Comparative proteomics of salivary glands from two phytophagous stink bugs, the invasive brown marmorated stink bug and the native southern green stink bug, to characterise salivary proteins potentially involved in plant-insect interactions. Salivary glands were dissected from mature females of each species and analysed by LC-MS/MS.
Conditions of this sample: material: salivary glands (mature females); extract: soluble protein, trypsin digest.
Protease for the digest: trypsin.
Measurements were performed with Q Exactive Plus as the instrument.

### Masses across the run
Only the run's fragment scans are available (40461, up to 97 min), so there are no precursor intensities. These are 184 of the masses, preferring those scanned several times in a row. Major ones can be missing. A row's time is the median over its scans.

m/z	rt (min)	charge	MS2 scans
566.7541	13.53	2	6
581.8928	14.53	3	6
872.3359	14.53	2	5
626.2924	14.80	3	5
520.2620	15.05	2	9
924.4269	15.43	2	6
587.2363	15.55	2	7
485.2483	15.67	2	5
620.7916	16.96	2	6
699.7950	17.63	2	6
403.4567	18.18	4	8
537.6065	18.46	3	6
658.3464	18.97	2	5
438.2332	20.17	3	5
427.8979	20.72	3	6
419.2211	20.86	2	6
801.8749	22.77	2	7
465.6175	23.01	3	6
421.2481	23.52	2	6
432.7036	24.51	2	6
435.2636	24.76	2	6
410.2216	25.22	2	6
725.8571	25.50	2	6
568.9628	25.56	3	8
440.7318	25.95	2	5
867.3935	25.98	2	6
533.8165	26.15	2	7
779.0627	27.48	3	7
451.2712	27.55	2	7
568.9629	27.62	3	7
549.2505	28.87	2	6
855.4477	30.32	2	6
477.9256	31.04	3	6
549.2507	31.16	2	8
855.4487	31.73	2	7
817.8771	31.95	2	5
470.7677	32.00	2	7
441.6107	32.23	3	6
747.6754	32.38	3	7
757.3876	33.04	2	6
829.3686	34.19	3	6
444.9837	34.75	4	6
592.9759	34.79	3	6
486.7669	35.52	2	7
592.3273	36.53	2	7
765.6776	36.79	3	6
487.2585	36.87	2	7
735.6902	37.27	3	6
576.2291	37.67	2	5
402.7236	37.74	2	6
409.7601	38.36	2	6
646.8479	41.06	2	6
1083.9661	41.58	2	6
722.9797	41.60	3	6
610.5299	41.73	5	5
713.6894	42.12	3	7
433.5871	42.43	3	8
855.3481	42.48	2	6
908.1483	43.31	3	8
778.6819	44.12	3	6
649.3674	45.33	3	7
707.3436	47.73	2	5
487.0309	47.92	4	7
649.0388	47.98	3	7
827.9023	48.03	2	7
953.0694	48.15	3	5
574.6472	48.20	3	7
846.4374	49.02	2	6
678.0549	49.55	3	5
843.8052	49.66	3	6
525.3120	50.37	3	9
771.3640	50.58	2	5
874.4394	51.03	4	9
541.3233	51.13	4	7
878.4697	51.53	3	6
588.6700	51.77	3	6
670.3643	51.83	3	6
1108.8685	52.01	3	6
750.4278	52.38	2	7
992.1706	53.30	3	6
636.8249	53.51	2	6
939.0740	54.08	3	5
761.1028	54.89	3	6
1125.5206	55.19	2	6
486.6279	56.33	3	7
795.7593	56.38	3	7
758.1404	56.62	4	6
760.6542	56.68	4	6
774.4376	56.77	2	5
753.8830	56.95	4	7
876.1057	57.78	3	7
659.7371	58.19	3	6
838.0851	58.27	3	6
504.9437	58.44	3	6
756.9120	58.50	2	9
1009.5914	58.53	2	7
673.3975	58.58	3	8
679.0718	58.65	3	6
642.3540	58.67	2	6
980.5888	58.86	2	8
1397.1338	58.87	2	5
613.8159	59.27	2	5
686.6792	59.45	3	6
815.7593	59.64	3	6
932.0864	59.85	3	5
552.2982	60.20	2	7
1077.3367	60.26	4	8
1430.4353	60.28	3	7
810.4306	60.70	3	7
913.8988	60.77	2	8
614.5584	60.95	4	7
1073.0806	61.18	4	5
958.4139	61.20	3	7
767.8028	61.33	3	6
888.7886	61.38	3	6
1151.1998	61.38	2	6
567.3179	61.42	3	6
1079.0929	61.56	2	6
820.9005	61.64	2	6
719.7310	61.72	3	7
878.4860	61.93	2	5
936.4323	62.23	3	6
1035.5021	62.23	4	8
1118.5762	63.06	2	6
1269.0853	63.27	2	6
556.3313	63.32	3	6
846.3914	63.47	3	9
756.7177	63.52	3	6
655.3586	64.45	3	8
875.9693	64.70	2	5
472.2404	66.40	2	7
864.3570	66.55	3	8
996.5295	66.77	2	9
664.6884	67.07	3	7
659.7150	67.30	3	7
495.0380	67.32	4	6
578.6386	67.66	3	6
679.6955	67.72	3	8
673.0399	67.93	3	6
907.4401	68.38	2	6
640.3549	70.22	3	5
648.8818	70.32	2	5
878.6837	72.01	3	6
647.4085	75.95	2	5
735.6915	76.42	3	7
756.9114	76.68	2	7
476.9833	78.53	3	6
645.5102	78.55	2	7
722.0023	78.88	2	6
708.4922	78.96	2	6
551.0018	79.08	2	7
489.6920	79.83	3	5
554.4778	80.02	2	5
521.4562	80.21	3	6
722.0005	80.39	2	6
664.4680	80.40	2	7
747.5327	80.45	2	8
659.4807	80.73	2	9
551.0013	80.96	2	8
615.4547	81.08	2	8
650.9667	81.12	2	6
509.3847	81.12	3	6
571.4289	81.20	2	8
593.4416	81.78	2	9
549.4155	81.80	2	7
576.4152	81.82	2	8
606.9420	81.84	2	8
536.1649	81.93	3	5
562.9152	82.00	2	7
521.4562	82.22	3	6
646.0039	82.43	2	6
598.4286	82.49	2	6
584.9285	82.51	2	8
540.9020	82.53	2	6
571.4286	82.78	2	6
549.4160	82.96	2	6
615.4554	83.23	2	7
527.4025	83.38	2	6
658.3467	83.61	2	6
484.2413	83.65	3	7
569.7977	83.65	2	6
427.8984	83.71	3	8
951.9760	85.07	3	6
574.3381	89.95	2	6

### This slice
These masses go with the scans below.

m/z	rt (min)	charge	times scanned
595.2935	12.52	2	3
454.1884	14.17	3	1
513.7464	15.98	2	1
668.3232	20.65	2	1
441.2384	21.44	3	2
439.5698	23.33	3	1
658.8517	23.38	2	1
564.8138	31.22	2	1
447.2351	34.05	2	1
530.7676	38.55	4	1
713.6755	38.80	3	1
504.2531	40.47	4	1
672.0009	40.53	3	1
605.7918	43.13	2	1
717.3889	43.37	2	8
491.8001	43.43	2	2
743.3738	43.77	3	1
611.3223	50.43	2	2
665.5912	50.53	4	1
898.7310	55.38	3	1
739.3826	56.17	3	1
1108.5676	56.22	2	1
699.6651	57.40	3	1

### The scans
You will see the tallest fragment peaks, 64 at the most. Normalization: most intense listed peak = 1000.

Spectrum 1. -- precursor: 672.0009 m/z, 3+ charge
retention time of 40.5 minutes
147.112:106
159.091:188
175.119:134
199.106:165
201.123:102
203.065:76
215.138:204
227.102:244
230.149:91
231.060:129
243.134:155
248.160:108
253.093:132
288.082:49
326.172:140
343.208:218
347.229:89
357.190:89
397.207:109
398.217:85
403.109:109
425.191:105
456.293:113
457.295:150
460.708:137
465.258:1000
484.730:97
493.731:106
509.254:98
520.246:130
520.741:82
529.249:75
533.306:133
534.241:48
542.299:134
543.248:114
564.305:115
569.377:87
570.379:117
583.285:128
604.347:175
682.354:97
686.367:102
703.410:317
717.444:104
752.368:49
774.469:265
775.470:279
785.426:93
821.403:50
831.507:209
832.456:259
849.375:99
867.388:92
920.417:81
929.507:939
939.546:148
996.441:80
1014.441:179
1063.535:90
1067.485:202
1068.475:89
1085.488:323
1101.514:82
Putative peptide: EKDHIEDFAPEVAWVTK, 99%
Peaks accounted for:
147.112,y1
159.091,immonium W
199.106,int(PE-CO)
201.123,int(VT)
215.138,int(IE-CO)
227.102,int(PE)
230.149,a2
243.134,int(IE)
248.160,y2
253.093,int(DH)
326.172,int(PEV)
343.208,y6-H2O^2
347.229,y3
357.190,int(VAW)
397.207,int(APEV)
425.191,b7-H2O^2
465.258,y8^2
533.306,y4
534.241,b9-H2O^2
543.248,b9^2
583.285,int(PEVAW)
604.347,y5
682.354,int(PEVAWV)
703.410,y6
832.456,y7
849.375,b7-H2O
867.388,b7
929.507,y8
996.441,b8-H2O
1014.441,b8
1067.485,b9-H2O
1085.488,b9

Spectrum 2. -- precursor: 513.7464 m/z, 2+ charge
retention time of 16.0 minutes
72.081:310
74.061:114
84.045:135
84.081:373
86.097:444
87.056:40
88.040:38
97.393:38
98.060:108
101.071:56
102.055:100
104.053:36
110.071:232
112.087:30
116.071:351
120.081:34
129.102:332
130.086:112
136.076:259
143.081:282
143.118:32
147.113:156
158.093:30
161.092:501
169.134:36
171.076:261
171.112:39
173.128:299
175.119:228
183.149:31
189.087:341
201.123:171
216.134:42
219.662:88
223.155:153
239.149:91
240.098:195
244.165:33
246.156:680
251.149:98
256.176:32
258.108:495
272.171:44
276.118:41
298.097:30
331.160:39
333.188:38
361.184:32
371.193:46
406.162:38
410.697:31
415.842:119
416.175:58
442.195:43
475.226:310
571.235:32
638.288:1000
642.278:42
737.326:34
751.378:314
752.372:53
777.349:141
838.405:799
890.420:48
Putative peptide: STSLYNDAR, 99%
Peaks accounted for:
74.061,immonium T
86.097,immonium L/I
87.056,immonium N
88.040,immonium D
112.087,immonium R-NH3
136.076,immonium Y
158.093,y1-NH3
161.092,a2
171.076,b2-H2O
173.128,int(SL-CO)
175.119,y1
189.087,b2
201.123,int(SL)
246.156,y2
258.108,b3-H2O
276.118,b3
361.184,y3
371.193,b4-H2O
410.697,y7-H2O^2
475.226,y4
638.288,y5
751.378,y6
838.405,y7

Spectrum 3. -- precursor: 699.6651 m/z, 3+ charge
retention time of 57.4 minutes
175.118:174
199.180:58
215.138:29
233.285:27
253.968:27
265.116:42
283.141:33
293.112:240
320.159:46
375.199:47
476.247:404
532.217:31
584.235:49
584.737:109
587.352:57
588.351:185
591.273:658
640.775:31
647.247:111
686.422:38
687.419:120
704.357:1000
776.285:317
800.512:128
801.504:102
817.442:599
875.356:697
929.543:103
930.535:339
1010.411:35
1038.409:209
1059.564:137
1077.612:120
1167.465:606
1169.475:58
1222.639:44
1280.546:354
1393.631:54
Putative peptide: not identified

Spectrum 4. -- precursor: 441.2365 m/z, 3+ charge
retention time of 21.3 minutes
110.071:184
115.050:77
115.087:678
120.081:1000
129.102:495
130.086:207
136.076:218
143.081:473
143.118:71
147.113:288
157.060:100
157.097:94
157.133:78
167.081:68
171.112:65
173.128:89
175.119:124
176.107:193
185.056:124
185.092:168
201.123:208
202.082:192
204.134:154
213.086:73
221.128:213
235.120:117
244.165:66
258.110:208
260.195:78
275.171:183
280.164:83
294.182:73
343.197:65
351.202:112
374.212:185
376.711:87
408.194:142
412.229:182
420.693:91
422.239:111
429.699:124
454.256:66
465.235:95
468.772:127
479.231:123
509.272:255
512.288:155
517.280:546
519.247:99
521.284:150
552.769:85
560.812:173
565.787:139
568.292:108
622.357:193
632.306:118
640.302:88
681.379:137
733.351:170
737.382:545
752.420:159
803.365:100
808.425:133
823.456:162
Putative peptide: SNPSLAALNHAAR, 99%
Peaks accounted for:
110.071,immonium H
175.119,y1
185.056,b2-NH3
202.082,b2
343.197,int(SLAA)
374.212,y11^3
376.711,y7^2
412.229,y8^2
454.256,y4
468.772,y9^2
512.288,y10^2
560.812,y11^2
565.787,b12-NH3^2
568.292,y5
681.379,y6
737.382,b8-NH3
752.420,y7
823.456,y8
Probably mixed in: AADLSAGFK/2 at m/z 440.23, with b2 143.081, y1 147.113, b3 258.110, y2 294.182, y3 351.202, y4 422.239, y5 509.272, y6 622.357, b8 733.351

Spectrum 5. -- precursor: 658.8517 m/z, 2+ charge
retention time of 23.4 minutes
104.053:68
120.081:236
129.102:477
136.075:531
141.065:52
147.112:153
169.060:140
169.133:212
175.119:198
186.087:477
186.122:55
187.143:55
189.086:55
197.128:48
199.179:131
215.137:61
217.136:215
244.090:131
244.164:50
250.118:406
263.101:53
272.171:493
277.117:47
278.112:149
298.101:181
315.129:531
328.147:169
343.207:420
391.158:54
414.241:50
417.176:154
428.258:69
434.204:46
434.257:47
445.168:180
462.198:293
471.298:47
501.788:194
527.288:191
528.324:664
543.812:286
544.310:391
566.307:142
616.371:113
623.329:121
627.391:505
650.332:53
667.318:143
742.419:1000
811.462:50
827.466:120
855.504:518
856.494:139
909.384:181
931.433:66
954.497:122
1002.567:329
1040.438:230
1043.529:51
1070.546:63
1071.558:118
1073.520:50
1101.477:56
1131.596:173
Putative peptide: ANEFIDVGKPAR, 99%
Peaks accounted for:
120.081,immonium F
169.060,b2-NH3
175.119,y1
186.087,b2
186.122,int(GK)
244.090,int(NE)
277.117,int(EF)
298.101,b3-NH3
315.129,b3
343.207,y3
391.158,int(NEF)
428.258,y8^2
434.204,a4
445.168,b4-NH3
462.198,b4
471.298,y4
501.788,y9^2
528.324,y5
566.307,y10^2
623.329,y11^2
627.391,y6
650.332,prec-NH3^2
742.419,y7
855.504,y8
1002.567,y9
1071.558,b10
1131.596,y10

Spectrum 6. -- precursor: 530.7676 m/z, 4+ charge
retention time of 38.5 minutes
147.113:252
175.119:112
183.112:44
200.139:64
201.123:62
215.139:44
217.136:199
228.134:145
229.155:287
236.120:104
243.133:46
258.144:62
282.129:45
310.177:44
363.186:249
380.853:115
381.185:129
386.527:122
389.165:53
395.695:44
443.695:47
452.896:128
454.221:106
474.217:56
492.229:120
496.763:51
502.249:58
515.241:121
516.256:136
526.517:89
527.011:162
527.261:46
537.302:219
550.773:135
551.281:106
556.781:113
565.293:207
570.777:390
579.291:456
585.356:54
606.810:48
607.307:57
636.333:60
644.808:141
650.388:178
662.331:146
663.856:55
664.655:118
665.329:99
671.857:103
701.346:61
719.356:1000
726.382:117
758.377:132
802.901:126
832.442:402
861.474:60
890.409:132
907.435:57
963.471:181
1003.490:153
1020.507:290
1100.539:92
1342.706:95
Putative peptide: KYSHYDLIHMIGGIESEK, 99%
Peaks accounted for:
147.113,y1
215.139,int(IE-CO)
228.134,int(IGG)
243.133,int(IE)
258.144,y2-H2O
363.186,y3
386.527,b9^3
389.165,b6-NH3^2
454.221,b7^2
474.217,y4-H2O
492.229,y4
502.249,b8-NH3^2
516.256,b4
526.517,prec-NH3^4
550.773,y10^2
570.777,b9-NH3^2
579.291,b9^2
607.307,y11^2
644.808,b10^2
662.331,y6
663.856,y12^2
664.655,y17^3
701.346,b11^2
719.356,y7
758.377,b13^2
802.901,y14^2
832.442,y8
890.409,b7-NH3
907.435,b7
963.471,y9
1003.490,b8-NH3
1020.507,b8
1100.539,y10

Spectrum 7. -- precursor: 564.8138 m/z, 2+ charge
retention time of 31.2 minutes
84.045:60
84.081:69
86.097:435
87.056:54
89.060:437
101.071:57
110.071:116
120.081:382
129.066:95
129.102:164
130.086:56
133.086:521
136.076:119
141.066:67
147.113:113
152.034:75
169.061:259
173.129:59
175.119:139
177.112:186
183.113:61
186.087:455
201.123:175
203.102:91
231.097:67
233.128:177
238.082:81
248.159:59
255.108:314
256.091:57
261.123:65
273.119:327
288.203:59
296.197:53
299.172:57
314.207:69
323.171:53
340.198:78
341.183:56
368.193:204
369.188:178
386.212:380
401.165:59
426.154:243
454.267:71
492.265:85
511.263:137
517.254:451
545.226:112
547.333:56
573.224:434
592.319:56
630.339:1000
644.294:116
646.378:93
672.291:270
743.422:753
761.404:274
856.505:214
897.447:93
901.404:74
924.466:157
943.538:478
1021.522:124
Putative peptide: GQSLIIMPNR, 99%
Peaks accounted for:
84.045,immonium Q-NH3
86.097,immonium L/I
87.056,immonium N
101.071,immonium Q
169.061,b2-NH3
173.129,int(SL-CO)
175.119,y1
183.113,int(SL-H2O)
186.087,b2
201.123,int(SL)
255.108,b3-H2O
256.091,b3-NH3
273.119,b3
296.197,int(SLI-H2O)
314.207,int(SLI)
368.193,b4-H2O
369.188,y3-NH3
386.212,y3
517.254,y4
630.339,y5
856.505,y7
943.538,y8

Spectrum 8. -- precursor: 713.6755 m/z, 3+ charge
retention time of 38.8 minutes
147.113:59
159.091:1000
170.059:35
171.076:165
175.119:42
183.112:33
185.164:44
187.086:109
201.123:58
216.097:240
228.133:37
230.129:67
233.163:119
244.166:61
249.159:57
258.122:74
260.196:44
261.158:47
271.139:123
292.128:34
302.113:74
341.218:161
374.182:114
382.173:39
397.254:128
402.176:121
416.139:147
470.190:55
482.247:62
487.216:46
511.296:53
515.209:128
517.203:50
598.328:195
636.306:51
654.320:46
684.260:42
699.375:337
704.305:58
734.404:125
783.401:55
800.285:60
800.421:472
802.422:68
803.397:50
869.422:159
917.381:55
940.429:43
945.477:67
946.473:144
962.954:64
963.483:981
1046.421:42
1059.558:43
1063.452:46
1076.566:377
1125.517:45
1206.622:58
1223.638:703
Putative peptide: SGAWDENGVFIYTTSNHIK, 99%
Peaks accounted for:
147.113,y1
159.091,immonium W
216.097,b3
230.129,int(AW-CO)
233.163,int(FI-CO)
258.122,int(AW)
260.196,y2
261.158,int(FI)
271.139,int(NGV)
302.113,int(WD)
374.182,a4
397.254,y3
402.176,b4
416.139,int(DENG)
482.247,y8^2
511.296,y4
517.203,b5
598.328,y5
699.375,y6
783.401,y7-NH3
800.285,b8-NH3
800.421,y7
803.397,y14-NH3^2
869.422,y15^2
945.477,y8-H2O
963.483,y8
1046.421,b10-NH3
1063.452,b10
1076.566,y9
1223.638,y10

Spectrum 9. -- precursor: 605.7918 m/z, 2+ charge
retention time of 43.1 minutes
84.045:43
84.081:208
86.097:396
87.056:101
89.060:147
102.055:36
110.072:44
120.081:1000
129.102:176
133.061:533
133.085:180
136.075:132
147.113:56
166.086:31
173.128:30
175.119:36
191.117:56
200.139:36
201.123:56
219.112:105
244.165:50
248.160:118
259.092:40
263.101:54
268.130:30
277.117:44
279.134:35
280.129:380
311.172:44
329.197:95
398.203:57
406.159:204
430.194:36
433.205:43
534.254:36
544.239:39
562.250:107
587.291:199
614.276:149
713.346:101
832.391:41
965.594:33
Putative peptide: unknown

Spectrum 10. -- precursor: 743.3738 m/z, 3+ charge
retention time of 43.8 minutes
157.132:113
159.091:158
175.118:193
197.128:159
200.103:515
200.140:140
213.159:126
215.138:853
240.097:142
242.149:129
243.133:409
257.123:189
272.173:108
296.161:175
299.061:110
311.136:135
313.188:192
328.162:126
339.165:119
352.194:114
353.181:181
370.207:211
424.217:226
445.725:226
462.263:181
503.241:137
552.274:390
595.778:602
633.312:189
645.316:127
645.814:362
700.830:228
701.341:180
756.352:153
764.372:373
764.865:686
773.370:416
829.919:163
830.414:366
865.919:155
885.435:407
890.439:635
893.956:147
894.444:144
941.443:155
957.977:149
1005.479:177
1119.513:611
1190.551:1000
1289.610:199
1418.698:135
Putative peptide: ELAQQIQQVANDFGSHTSVR, 99%
Peaks accounted for:
175.118,y1
200.103,int(AQ)
215.138,a2
242.149,int(QI)
243.133,b2
257.123,int(QQ)
296.161,b3-H2O
313.188,int(LAQ)
328.162,int(AQQ)
370.207,int(QQI)
424.217,b4-H2O
445.725,y8^2
462.263,y4
503.241,y9^2
552.274,b5-H2O
595.778,y11^2
645.316,y12^2
700.830,y13-NH3^2
764.372,y14-H2O^2
764.865,y14-NH3^2
773.370,y14^2
829.919,y15^2
885.435,y16-NH3^2
890.439,y8
893.956,y16^2
957.977,y17^2
1005.479,y9
1119.513,y10
1190.551,y11
1289.610,y12

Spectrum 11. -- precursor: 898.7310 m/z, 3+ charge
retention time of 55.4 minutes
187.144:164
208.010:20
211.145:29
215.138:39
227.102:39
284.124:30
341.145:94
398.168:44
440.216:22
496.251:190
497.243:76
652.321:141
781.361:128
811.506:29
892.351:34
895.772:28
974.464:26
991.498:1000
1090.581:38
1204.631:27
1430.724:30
Putative peptide: NITTDDDDWMGPENVPLEGFSWR, 90%
Peaks accounted for:
187.144,int(IT-CO)
211.145,int(PL)
215.138,int(IT)
227.102,int(PE)
284.124,int(GPE)
341.145,int(PEN)
398.168,int(GPEN)
440.216,int(PENV)
496.251,y8^2
652.321,y5
781.361,y6
974.464,y8-NH3
991.498,y8
1090.581,y9
1204.631,y10
1430.724,y12

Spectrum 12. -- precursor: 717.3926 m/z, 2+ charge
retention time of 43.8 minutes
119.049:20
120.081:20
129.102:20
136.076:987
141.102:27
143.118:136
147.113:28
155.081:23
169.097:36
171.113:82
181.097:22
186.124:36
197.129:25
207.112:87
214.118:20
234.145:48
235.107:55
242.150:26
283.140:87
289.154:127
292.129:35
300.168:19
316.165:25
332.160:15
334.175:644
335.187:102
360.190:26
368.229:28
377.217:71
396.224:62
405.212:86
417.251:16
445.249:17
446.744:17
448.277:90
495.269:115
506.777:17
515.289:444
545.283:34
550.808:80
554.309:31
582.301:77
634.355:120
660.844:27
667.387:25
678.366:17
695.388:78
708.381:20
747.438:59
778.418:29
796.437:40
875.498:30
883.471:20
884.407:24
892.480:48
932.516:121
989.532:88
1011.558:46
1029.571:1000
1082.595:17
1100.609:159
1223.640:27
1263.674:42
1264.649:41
Putative peptide: GLYAPGQLWLTSK, 99%
Peaks accounted for:
129.102,y1-H2O
136.076,immonium Y
141.102,int(AP-CO)
143.118,a2
147.113,y1
155.081,int(PG)
169.097,int(AP)
171.113,b2
207.112,int(YA-CO)
234.145,y2
235.107,int(YA)
242.150,int(QL)
283.140,int(PGQ)
300.168,int(LW)
316.165,b3-H2O
332.160,int(YAP)
334.175,b3
377.217,a4
396.224,int(PGQL)
405.212,b4
448.277,y4
506.777,y9-NH3^2
515.289,y9^2
550.808,y10^2
582.301,int(PGQLW)
634.355,y5
695.388,int(PGQLWL)
708.381,prec-H2O^2
747.438,y6
875.498,y7
932.516,y8
1011.558,y9-H2O
1029.571,y9
1082.595,y10-H2O
1100.609,y10
1263.674,y11

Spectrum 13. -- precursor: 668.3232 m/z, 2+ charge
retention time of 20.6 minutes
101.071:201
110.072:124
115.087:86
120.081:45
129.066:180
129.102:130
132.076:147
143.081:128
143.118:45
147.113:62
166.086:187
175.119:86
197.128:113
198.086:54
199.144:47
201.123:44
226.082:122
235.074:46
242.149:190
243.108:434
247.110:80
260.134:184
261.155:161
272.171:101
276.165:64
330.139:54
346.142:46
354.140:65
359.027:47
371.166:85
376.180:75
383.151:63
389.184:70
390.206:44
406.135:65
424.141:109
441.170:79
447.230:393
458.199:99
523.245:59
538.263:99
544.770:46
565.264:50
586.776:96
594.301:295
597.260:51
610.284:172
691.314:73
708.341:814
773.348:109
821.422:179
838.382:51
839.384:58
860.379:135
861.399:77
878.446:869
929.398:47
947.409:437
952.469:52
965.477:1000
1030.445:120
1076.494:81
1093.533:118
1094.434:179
Putative peptide: GANQSGINFGNTR, 99%
Peaks accounted for:
101.071,a2
120.081,immonium F
129.066,b2
175.119,y1
226.082,b3-NH3
243.108,b3
276.165,y2
330.139,int(NQS)
354.140,b4-NH3
371.166,b4
390.206,y3
441.170,b5-NH3
447.230,y4
458.199,b5
538.263,y10-H2O^2
594.301,y5
691.314,y6-NH3
708.341,y6
821.422,y7
878.446,y8
965.477,y9
1093.533,y10

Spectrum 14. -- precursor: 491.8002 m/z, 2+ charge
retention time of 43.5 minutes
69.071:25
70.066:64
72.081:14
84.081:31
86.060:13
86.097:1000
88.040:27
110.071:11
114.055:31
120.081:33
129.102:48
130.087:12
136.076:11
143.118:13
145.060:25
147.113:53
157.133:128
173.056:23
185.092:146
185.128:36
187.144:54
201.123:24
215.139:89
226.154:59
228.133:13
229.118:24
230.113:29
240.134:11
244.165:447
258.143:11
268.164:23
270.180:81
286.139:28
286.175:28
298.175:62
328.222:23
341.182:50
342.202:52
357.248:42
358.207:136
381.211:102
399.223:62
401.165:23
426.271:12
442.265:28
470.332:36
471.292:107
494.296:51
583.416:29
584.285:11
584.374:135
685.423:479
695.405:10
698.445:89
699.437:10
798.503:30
Putative peptide: [Acetyl]-AAITLLNPK, 99%
Peaks accounted for:
70.066,immonium P
84.081,immonium K-NH3
86.060,a1
86.097,immonium L/I
114.055,b1
129.102,y1-H2O
130.087,y1-NH3
147.113,y1
157.133,int(AI-CO)
185.092,b2
185.128,int(AI)
187.144,int(IT-CO)
215.139,int(IT)
226.154,y2-H2O
228.133,int(LN)
244.165,y2
268.164,int(AIT-H2O)
270.180,a3
286.175,int(AIT)
298.175,b3
328.222,int(ITL)
341.182,y3-NH3
358.207,y3
381.211,b4-H2O
399.223,b4
426.271,y8-H2O^2
442.265,int(TLLN)
471.292,y4
494.296,b5-H2O
584.374,y5
685.423,y6
798.503,y7

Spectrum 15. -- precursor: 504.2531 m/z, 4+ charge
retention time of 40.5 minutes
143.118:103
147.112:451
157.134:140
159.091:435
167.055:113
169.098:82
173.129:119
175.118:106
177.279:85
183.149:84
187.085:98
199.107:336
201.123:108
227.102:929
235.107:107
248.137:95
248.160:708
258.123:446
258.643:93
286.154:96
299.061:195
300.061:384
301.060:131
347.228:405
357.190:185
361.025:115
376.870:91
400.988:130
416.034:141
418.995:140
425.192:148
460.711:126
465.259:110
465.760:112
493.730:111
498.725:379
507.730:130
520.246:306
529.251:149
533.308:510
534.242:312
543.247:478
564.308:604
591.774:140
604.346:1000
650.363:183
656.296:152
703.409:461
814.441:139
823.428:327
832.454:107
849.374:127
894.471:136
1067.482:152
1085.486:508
Same neutral mass as scan 1, at another charge and at about the same time. Recurring here: that scan's y1, y2, y3, y4, y5, y6, y7 and y8^2.
Putative peptide: EKDHIEDFAPEVAWVTK, 99%
Peaks accounted for:
147.112,y1
159.091,immonium W
169.098,int(AP)
173.129,int(VT-CO)
199.107,int(PE-CO)
201.123,int(VT)
227.102,int(PE)
248.160,y2
258.123,int(AW)
258.643,y4-NH3^2
286.154,int(WV)
347.228,y3
357.190,int(VAW)
425.192,b7-H2O^2
465.259,y8^2
465.760,y8^2 iso1
498.725,b8-H2O^2
507.730,b8^2
533.308,y4
534.242,b9-H2O^2
543.247,b9^2
591.774,b10^2
604.346,y5
656.296,b11^2
703.409,y6
814.441,y7-H2O
832.454,y7
849.374,b7-H2O
1067.482,b9-H2O
1085.486,b9

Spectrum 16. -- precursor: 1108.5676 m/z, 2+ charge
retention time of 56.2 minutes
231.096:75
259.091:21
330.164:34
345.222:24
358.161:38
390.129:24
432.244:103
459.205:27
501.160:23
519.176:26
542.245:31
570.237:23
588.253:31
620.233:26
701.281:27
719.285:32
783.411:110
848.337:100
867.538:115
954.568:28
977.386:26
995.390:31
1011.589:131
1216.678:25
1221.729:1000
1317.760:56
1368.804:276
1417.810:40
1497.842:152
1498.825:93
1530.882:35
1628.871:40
Putative peptide: TEVEEMEFPLGSPLQLAVAR, 99%
Peaks accounted for:
231.096,b2
259.091,int(EE)
330.164,b3
345.222,y3
358.161,int(EVE)
390.129,int(EEM)
459.205,b4
519.176,int(EEME)
570.237,b5-H2O
588.253,b5
701.281,b6-H2O
719.285,b6
848.337,b7
867.538,y8
954.568,y9
977.386,b8-H2O
995.390,b8
1011.589,y10
1221.729,y12
1368.804,y13
1497.842,y14
1628.871,y15

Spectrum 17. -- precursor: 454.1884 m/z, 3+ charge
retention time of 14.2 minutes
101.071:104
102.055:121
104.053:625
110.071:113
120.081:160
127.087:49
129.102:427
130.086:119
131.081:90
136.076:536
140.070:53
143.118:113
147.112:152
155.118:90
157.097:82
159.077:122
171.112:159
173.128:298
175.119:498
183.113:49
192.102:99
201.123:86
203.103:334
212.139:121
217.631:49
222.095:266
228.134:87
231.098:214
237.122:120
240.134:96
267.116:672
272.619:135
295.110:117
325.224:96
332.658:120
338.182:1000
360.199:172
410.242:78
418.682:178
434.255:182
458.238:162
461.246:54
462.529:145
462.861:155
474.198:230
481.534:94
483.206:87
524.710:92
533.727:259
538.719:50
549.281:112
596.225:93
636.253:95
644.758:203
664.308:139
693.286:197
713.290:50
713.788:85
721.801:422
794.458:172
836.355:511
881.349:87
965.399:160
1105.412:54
Putative peptide: MYTEGDDDMKR, 99%
Peaks accounted for:
102.055,immonium E
104.053,immonium M
136.076,immonium Y
175.119,y1
217.631,y3^2
267.116,a2
295.110,b2
332.658,y5^2
418.682,y7^2
434.255,y3
474.198,y8-H2O^2
483.206,y8^2
533.727,y9^2
549.281,y4
664.308,y5
836.355,y7
965.399,y8

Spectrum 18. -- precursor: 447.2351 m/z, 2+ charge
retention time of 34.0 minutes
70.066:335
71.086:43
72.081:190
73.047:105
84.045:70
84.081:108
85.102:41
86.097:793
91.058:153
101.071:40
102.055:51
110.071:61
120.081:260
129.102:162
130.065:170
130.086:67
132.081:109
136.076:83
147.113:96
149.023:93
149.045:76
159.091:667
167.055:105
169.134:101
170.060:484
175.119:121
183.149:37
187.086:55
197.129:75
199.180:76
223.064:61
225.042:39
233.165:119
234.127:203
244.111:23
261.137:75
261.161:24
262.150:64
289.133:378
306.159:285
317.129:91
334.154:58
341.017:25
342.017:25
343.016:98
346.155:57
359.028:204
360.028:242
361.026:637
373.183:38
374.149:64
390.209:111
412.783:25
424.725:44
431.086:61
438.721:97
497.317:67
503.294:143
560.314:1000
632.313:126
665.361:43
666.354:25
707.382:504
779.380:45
Putative peptide: WFGLQSR, 99%
Peaks accounted for:
84.045,immonium Q-NH3
86.097,immonium L/I
101.071,immonium Q
120.081,immonium F
159.091,immonium W
175.119,y1
262.150,y2
306.159,a2
334.154,b2
373.183,y3-NH3
390.209,y3
438.721,prec-NH3^2
503.294,y4
560.314,y5
632.313,b5
707.382,y6

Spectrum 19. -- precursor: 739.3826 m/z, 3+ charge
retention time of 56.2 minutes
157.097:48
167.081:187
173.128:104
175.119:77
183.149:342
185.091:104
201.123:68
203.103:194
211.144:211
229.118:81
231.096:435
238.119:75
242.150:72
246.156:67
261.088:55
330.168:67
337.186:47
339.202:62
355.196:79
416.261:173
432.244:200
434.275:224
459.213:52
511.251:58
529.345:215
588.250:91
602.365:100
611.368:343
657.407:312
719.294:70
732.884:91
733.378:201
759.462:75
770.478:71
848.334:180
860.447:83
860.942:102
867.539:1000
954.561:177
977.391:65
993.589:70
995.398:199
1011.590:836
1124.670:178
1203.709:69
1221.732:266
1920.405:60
The same neutral mass as scan 16, in a different charge state and at about the same time. Shared peaks include that scan's b5, b6, b7, b8, y8, y9, y10 and y12.
Putative peptide: TEVEEMEFPLGSPLQLAVAR, 99%
Peaks accounted for:
157.097,int(SP-CO)
167.081,int(SP-H2O)
175.119,y1
183.149,int(PL-CO)
185.091,int(SP)
201.123,int(EV-CO)
203.103,a2
211.144,int(PL)
229.118,int(EV)
231.096,b2
242.150,int(LQ)
246.156,y2
261.088,int(EM)
330.168,b3
339.202,int(PLQ)
355.196,int(PLGS)
416.261,y4
434.275,y8^2
459.213,b4
529.345,y5
588.250,b5
602.365,y12-H2O^2
611.368,y12^2
657.407,y6
719.294,b6
733.378,prec-H2O^3
770.478,y7
848.334,b7
867.539,y8
954.561,y9
977.391,b8-H2O
993.589,y10-H2O
995.398,b8
1011.590,y10
1124.670,y11
1203.709,y12-H2O
1221.732,y12

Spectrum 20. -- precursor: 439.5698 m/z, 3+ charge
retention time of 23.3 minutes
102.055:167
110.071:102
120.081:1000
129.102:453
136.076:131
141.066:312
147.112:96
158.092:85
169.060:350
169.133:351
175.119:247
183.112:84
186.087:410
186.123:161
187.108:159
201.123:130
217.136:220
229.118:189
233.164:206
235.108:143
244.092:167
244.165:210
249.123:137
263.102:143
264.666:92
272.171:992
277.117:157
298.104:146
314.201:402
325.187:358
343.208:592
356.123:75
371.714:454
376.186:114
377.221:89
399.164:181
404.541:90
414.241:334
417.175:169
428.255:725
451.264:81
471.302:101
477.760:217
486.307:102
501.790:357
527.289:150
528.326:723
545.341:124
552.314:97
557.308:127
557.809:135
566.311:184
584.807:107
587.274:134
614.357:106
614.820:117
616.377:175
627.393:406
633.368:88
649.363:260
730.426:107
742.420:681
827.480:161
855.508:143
Same neutral mass as scan 5, at another charge and at about the same time. Recurring here: that scan's y4, y5, y6, y7, y8, y8^2, y9^2 and y10^2.
Putative peptide: ANEFIDVGKPAR, 99%
Peaks accounted for:
102.055,immonium E
120.081,immonium F
158.092,a2
169.060,b2-NH3
175.119,y1
186.087,b2
186.123,int(GK)
201.123,int(ID-CO)
229.118,int(ID)
244.092,int(NE)
249.123,int(EF-CO)
264.666,y5^2
277.117,int(EF)
298.104,b3-NH3
314.201,y6^2
343.208,y3
371.714,y7^2
376.186,int(FID)
428.255,y8^2
471.302,y4
501.790,y9^2
528.326,y5
557.308,y10-H2O^2
557.809,y10-H2O^2 iso1
566.311,y10^2
614.820,y11-NH3^2
627.393,y6
742.420,y7
855.508,y8

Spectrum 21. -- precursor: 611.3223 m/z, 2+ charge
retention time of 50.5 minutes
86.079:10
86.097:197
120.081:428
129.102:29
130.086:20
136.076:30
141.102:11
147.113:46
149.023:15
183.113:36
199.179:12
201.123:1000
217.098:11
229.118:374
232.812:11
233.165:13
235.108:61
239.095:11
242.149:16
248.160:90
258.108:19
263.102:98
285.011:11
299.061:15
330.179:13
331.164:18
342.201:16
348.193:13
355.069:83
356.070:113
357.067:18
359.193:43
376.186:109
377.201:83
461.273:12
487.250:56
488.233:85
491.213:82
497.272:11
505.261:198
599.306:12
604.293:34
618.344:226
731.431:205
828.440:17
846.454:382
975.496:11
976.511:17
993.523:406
Putative peptide: DLFDLIQETK, 99%
Peaks accounted for:
86.097,immonium L/I
120.081,immonium F
129.102,y1-H2O
130.086,y1-NH3
147.113,y1
201.123,a2
229.118,b2
235.108,int(FD-CO)
242.149,int(IQ)
248.160,y2
258.108,int(QE)
263.102,int(FD)
342.201,int(DLI)
348.193,a3
359.193,y3-H2O
376.186,b3
377.201,y3
487.250,y4-H2O
488.233,y4-NH3
491.213,b4
505.261,y4
604.293,b5
618.344,y5
731.431,y6
828.440,y7-H2O
846.454,y7
993.523,y8

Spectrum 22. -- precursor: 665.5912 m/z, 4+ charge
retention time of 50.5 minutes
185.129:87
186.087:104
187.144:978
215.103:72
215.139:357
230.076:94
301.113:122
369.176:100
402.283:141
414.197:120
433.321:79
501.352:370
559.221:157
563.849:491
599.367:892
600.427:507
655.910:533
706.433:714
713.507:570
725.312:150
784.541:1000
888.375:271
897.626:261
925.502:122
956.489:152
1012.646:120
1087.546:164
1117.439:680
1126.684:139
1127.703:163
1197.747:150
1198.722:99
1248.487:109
Putative peptide: TIEHEN[Deamidated]YNDMTLANDIALVVVKR, 90%
Peaks accounted for:
185.129,int(LA)
186.087,int(AN)
187.144,a2
215.139,b2
230.076,int(ND)
301.113,int(AND)
402.283,y3
414.197,int(LAND)
501.352,y4
559.221,b9^2
563.849,y10^2
599.367,y11^2
600.427,y5
655.910,y12^2
706.433,y13^2
713.507,y6
725.312,b6
784.541,y7
888.375,b7
897.626,y8
1012.646,y9
1117.439,b9
1126.684,y10
1197.747,y11
1248.487,b10

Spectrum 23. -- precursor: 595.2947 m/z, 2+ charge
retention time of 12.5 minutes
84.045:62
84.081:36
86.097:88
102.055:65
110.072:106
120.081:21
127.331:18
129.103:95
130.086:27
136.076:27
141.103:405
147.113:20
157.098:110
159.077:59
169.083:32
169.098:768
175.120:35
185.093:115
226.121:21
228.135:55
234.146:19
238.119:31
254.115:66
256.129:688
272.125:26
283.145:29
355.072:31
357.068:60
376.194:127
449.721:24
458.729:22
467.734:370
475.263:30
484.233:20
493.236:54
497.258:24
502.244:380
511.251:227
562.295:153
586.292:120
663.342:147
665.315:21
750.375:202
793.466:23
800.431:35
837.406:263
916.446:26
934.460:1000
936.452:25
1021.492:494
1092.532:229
Putative peptide: PASPSSTSVGGSR, 99%
Peaks accounted for:
129.103,int(VG-CO)
141.103,a2
157.098,int(VG)
159.077,int(AS)
169.098,b2
175.120,y1
185.093,int(SP)
228.135,a3
238.119,b3-H2O
254.115,int(SPS-H2O)
256.129,b3
272.125,int(SPS)
376.194,y4
458.729,y10-H2O^2
467.734,y10^2
475.263,y5
502.244,y11-H2O^2
511.251,y11^2
562.295,y6
586.292,prec-H2O^2
663.342,y7
750.375,y8
837.406,y9
916.446,y10-H2O
934.460,y10
1021.492,y11
1092.532,y12

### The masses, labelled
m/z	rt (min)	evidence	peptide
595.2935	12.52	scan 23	PASPSSTSVGGSR
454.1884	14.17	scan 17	MYTEGDDDMKR
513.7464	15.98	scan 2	STSLYNDAR
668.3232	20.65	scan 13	GANQSGINFGNTR
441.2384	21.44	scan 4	SNPSLAALNHAAR
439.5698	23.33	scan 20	ANEFIDVGKPAR
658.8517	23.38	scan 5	ANEFIDVGKPAR
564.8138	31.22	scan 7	GQSLIIMPNR
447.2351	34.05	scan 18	WFGLQSR
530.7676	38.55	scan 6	KYSHYDLIHMIGGIESEK
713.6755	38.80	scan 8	SGAWDENGVFIYTTSNHIK
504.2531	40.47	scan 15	EKDHIEDFAPEVAWVTK
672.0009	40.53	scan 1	EKDHIEDFAPEVAWVTK
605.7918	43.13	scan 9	unknown
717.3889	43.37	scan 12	GLYAPGQLWLTSK
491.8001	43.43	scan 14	[Acetyl]-AAITLLNPK
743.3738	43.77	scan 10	ELAQQIQQVANDFGSHTSVR
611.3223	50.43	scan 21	DLFDLIQETK
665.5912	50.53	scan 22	TIEHEN[Deamidated]YNDMTLANDIALVVVKR
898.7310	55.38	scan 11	NITTDDDDWMGPENVPLEGFSWR
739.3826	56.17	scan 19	TEVEEMEFPLGSPLQLAVAR
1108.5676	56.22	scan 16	TEVEEMEFPLGSPLQLAVAR
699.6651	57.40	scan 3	unknown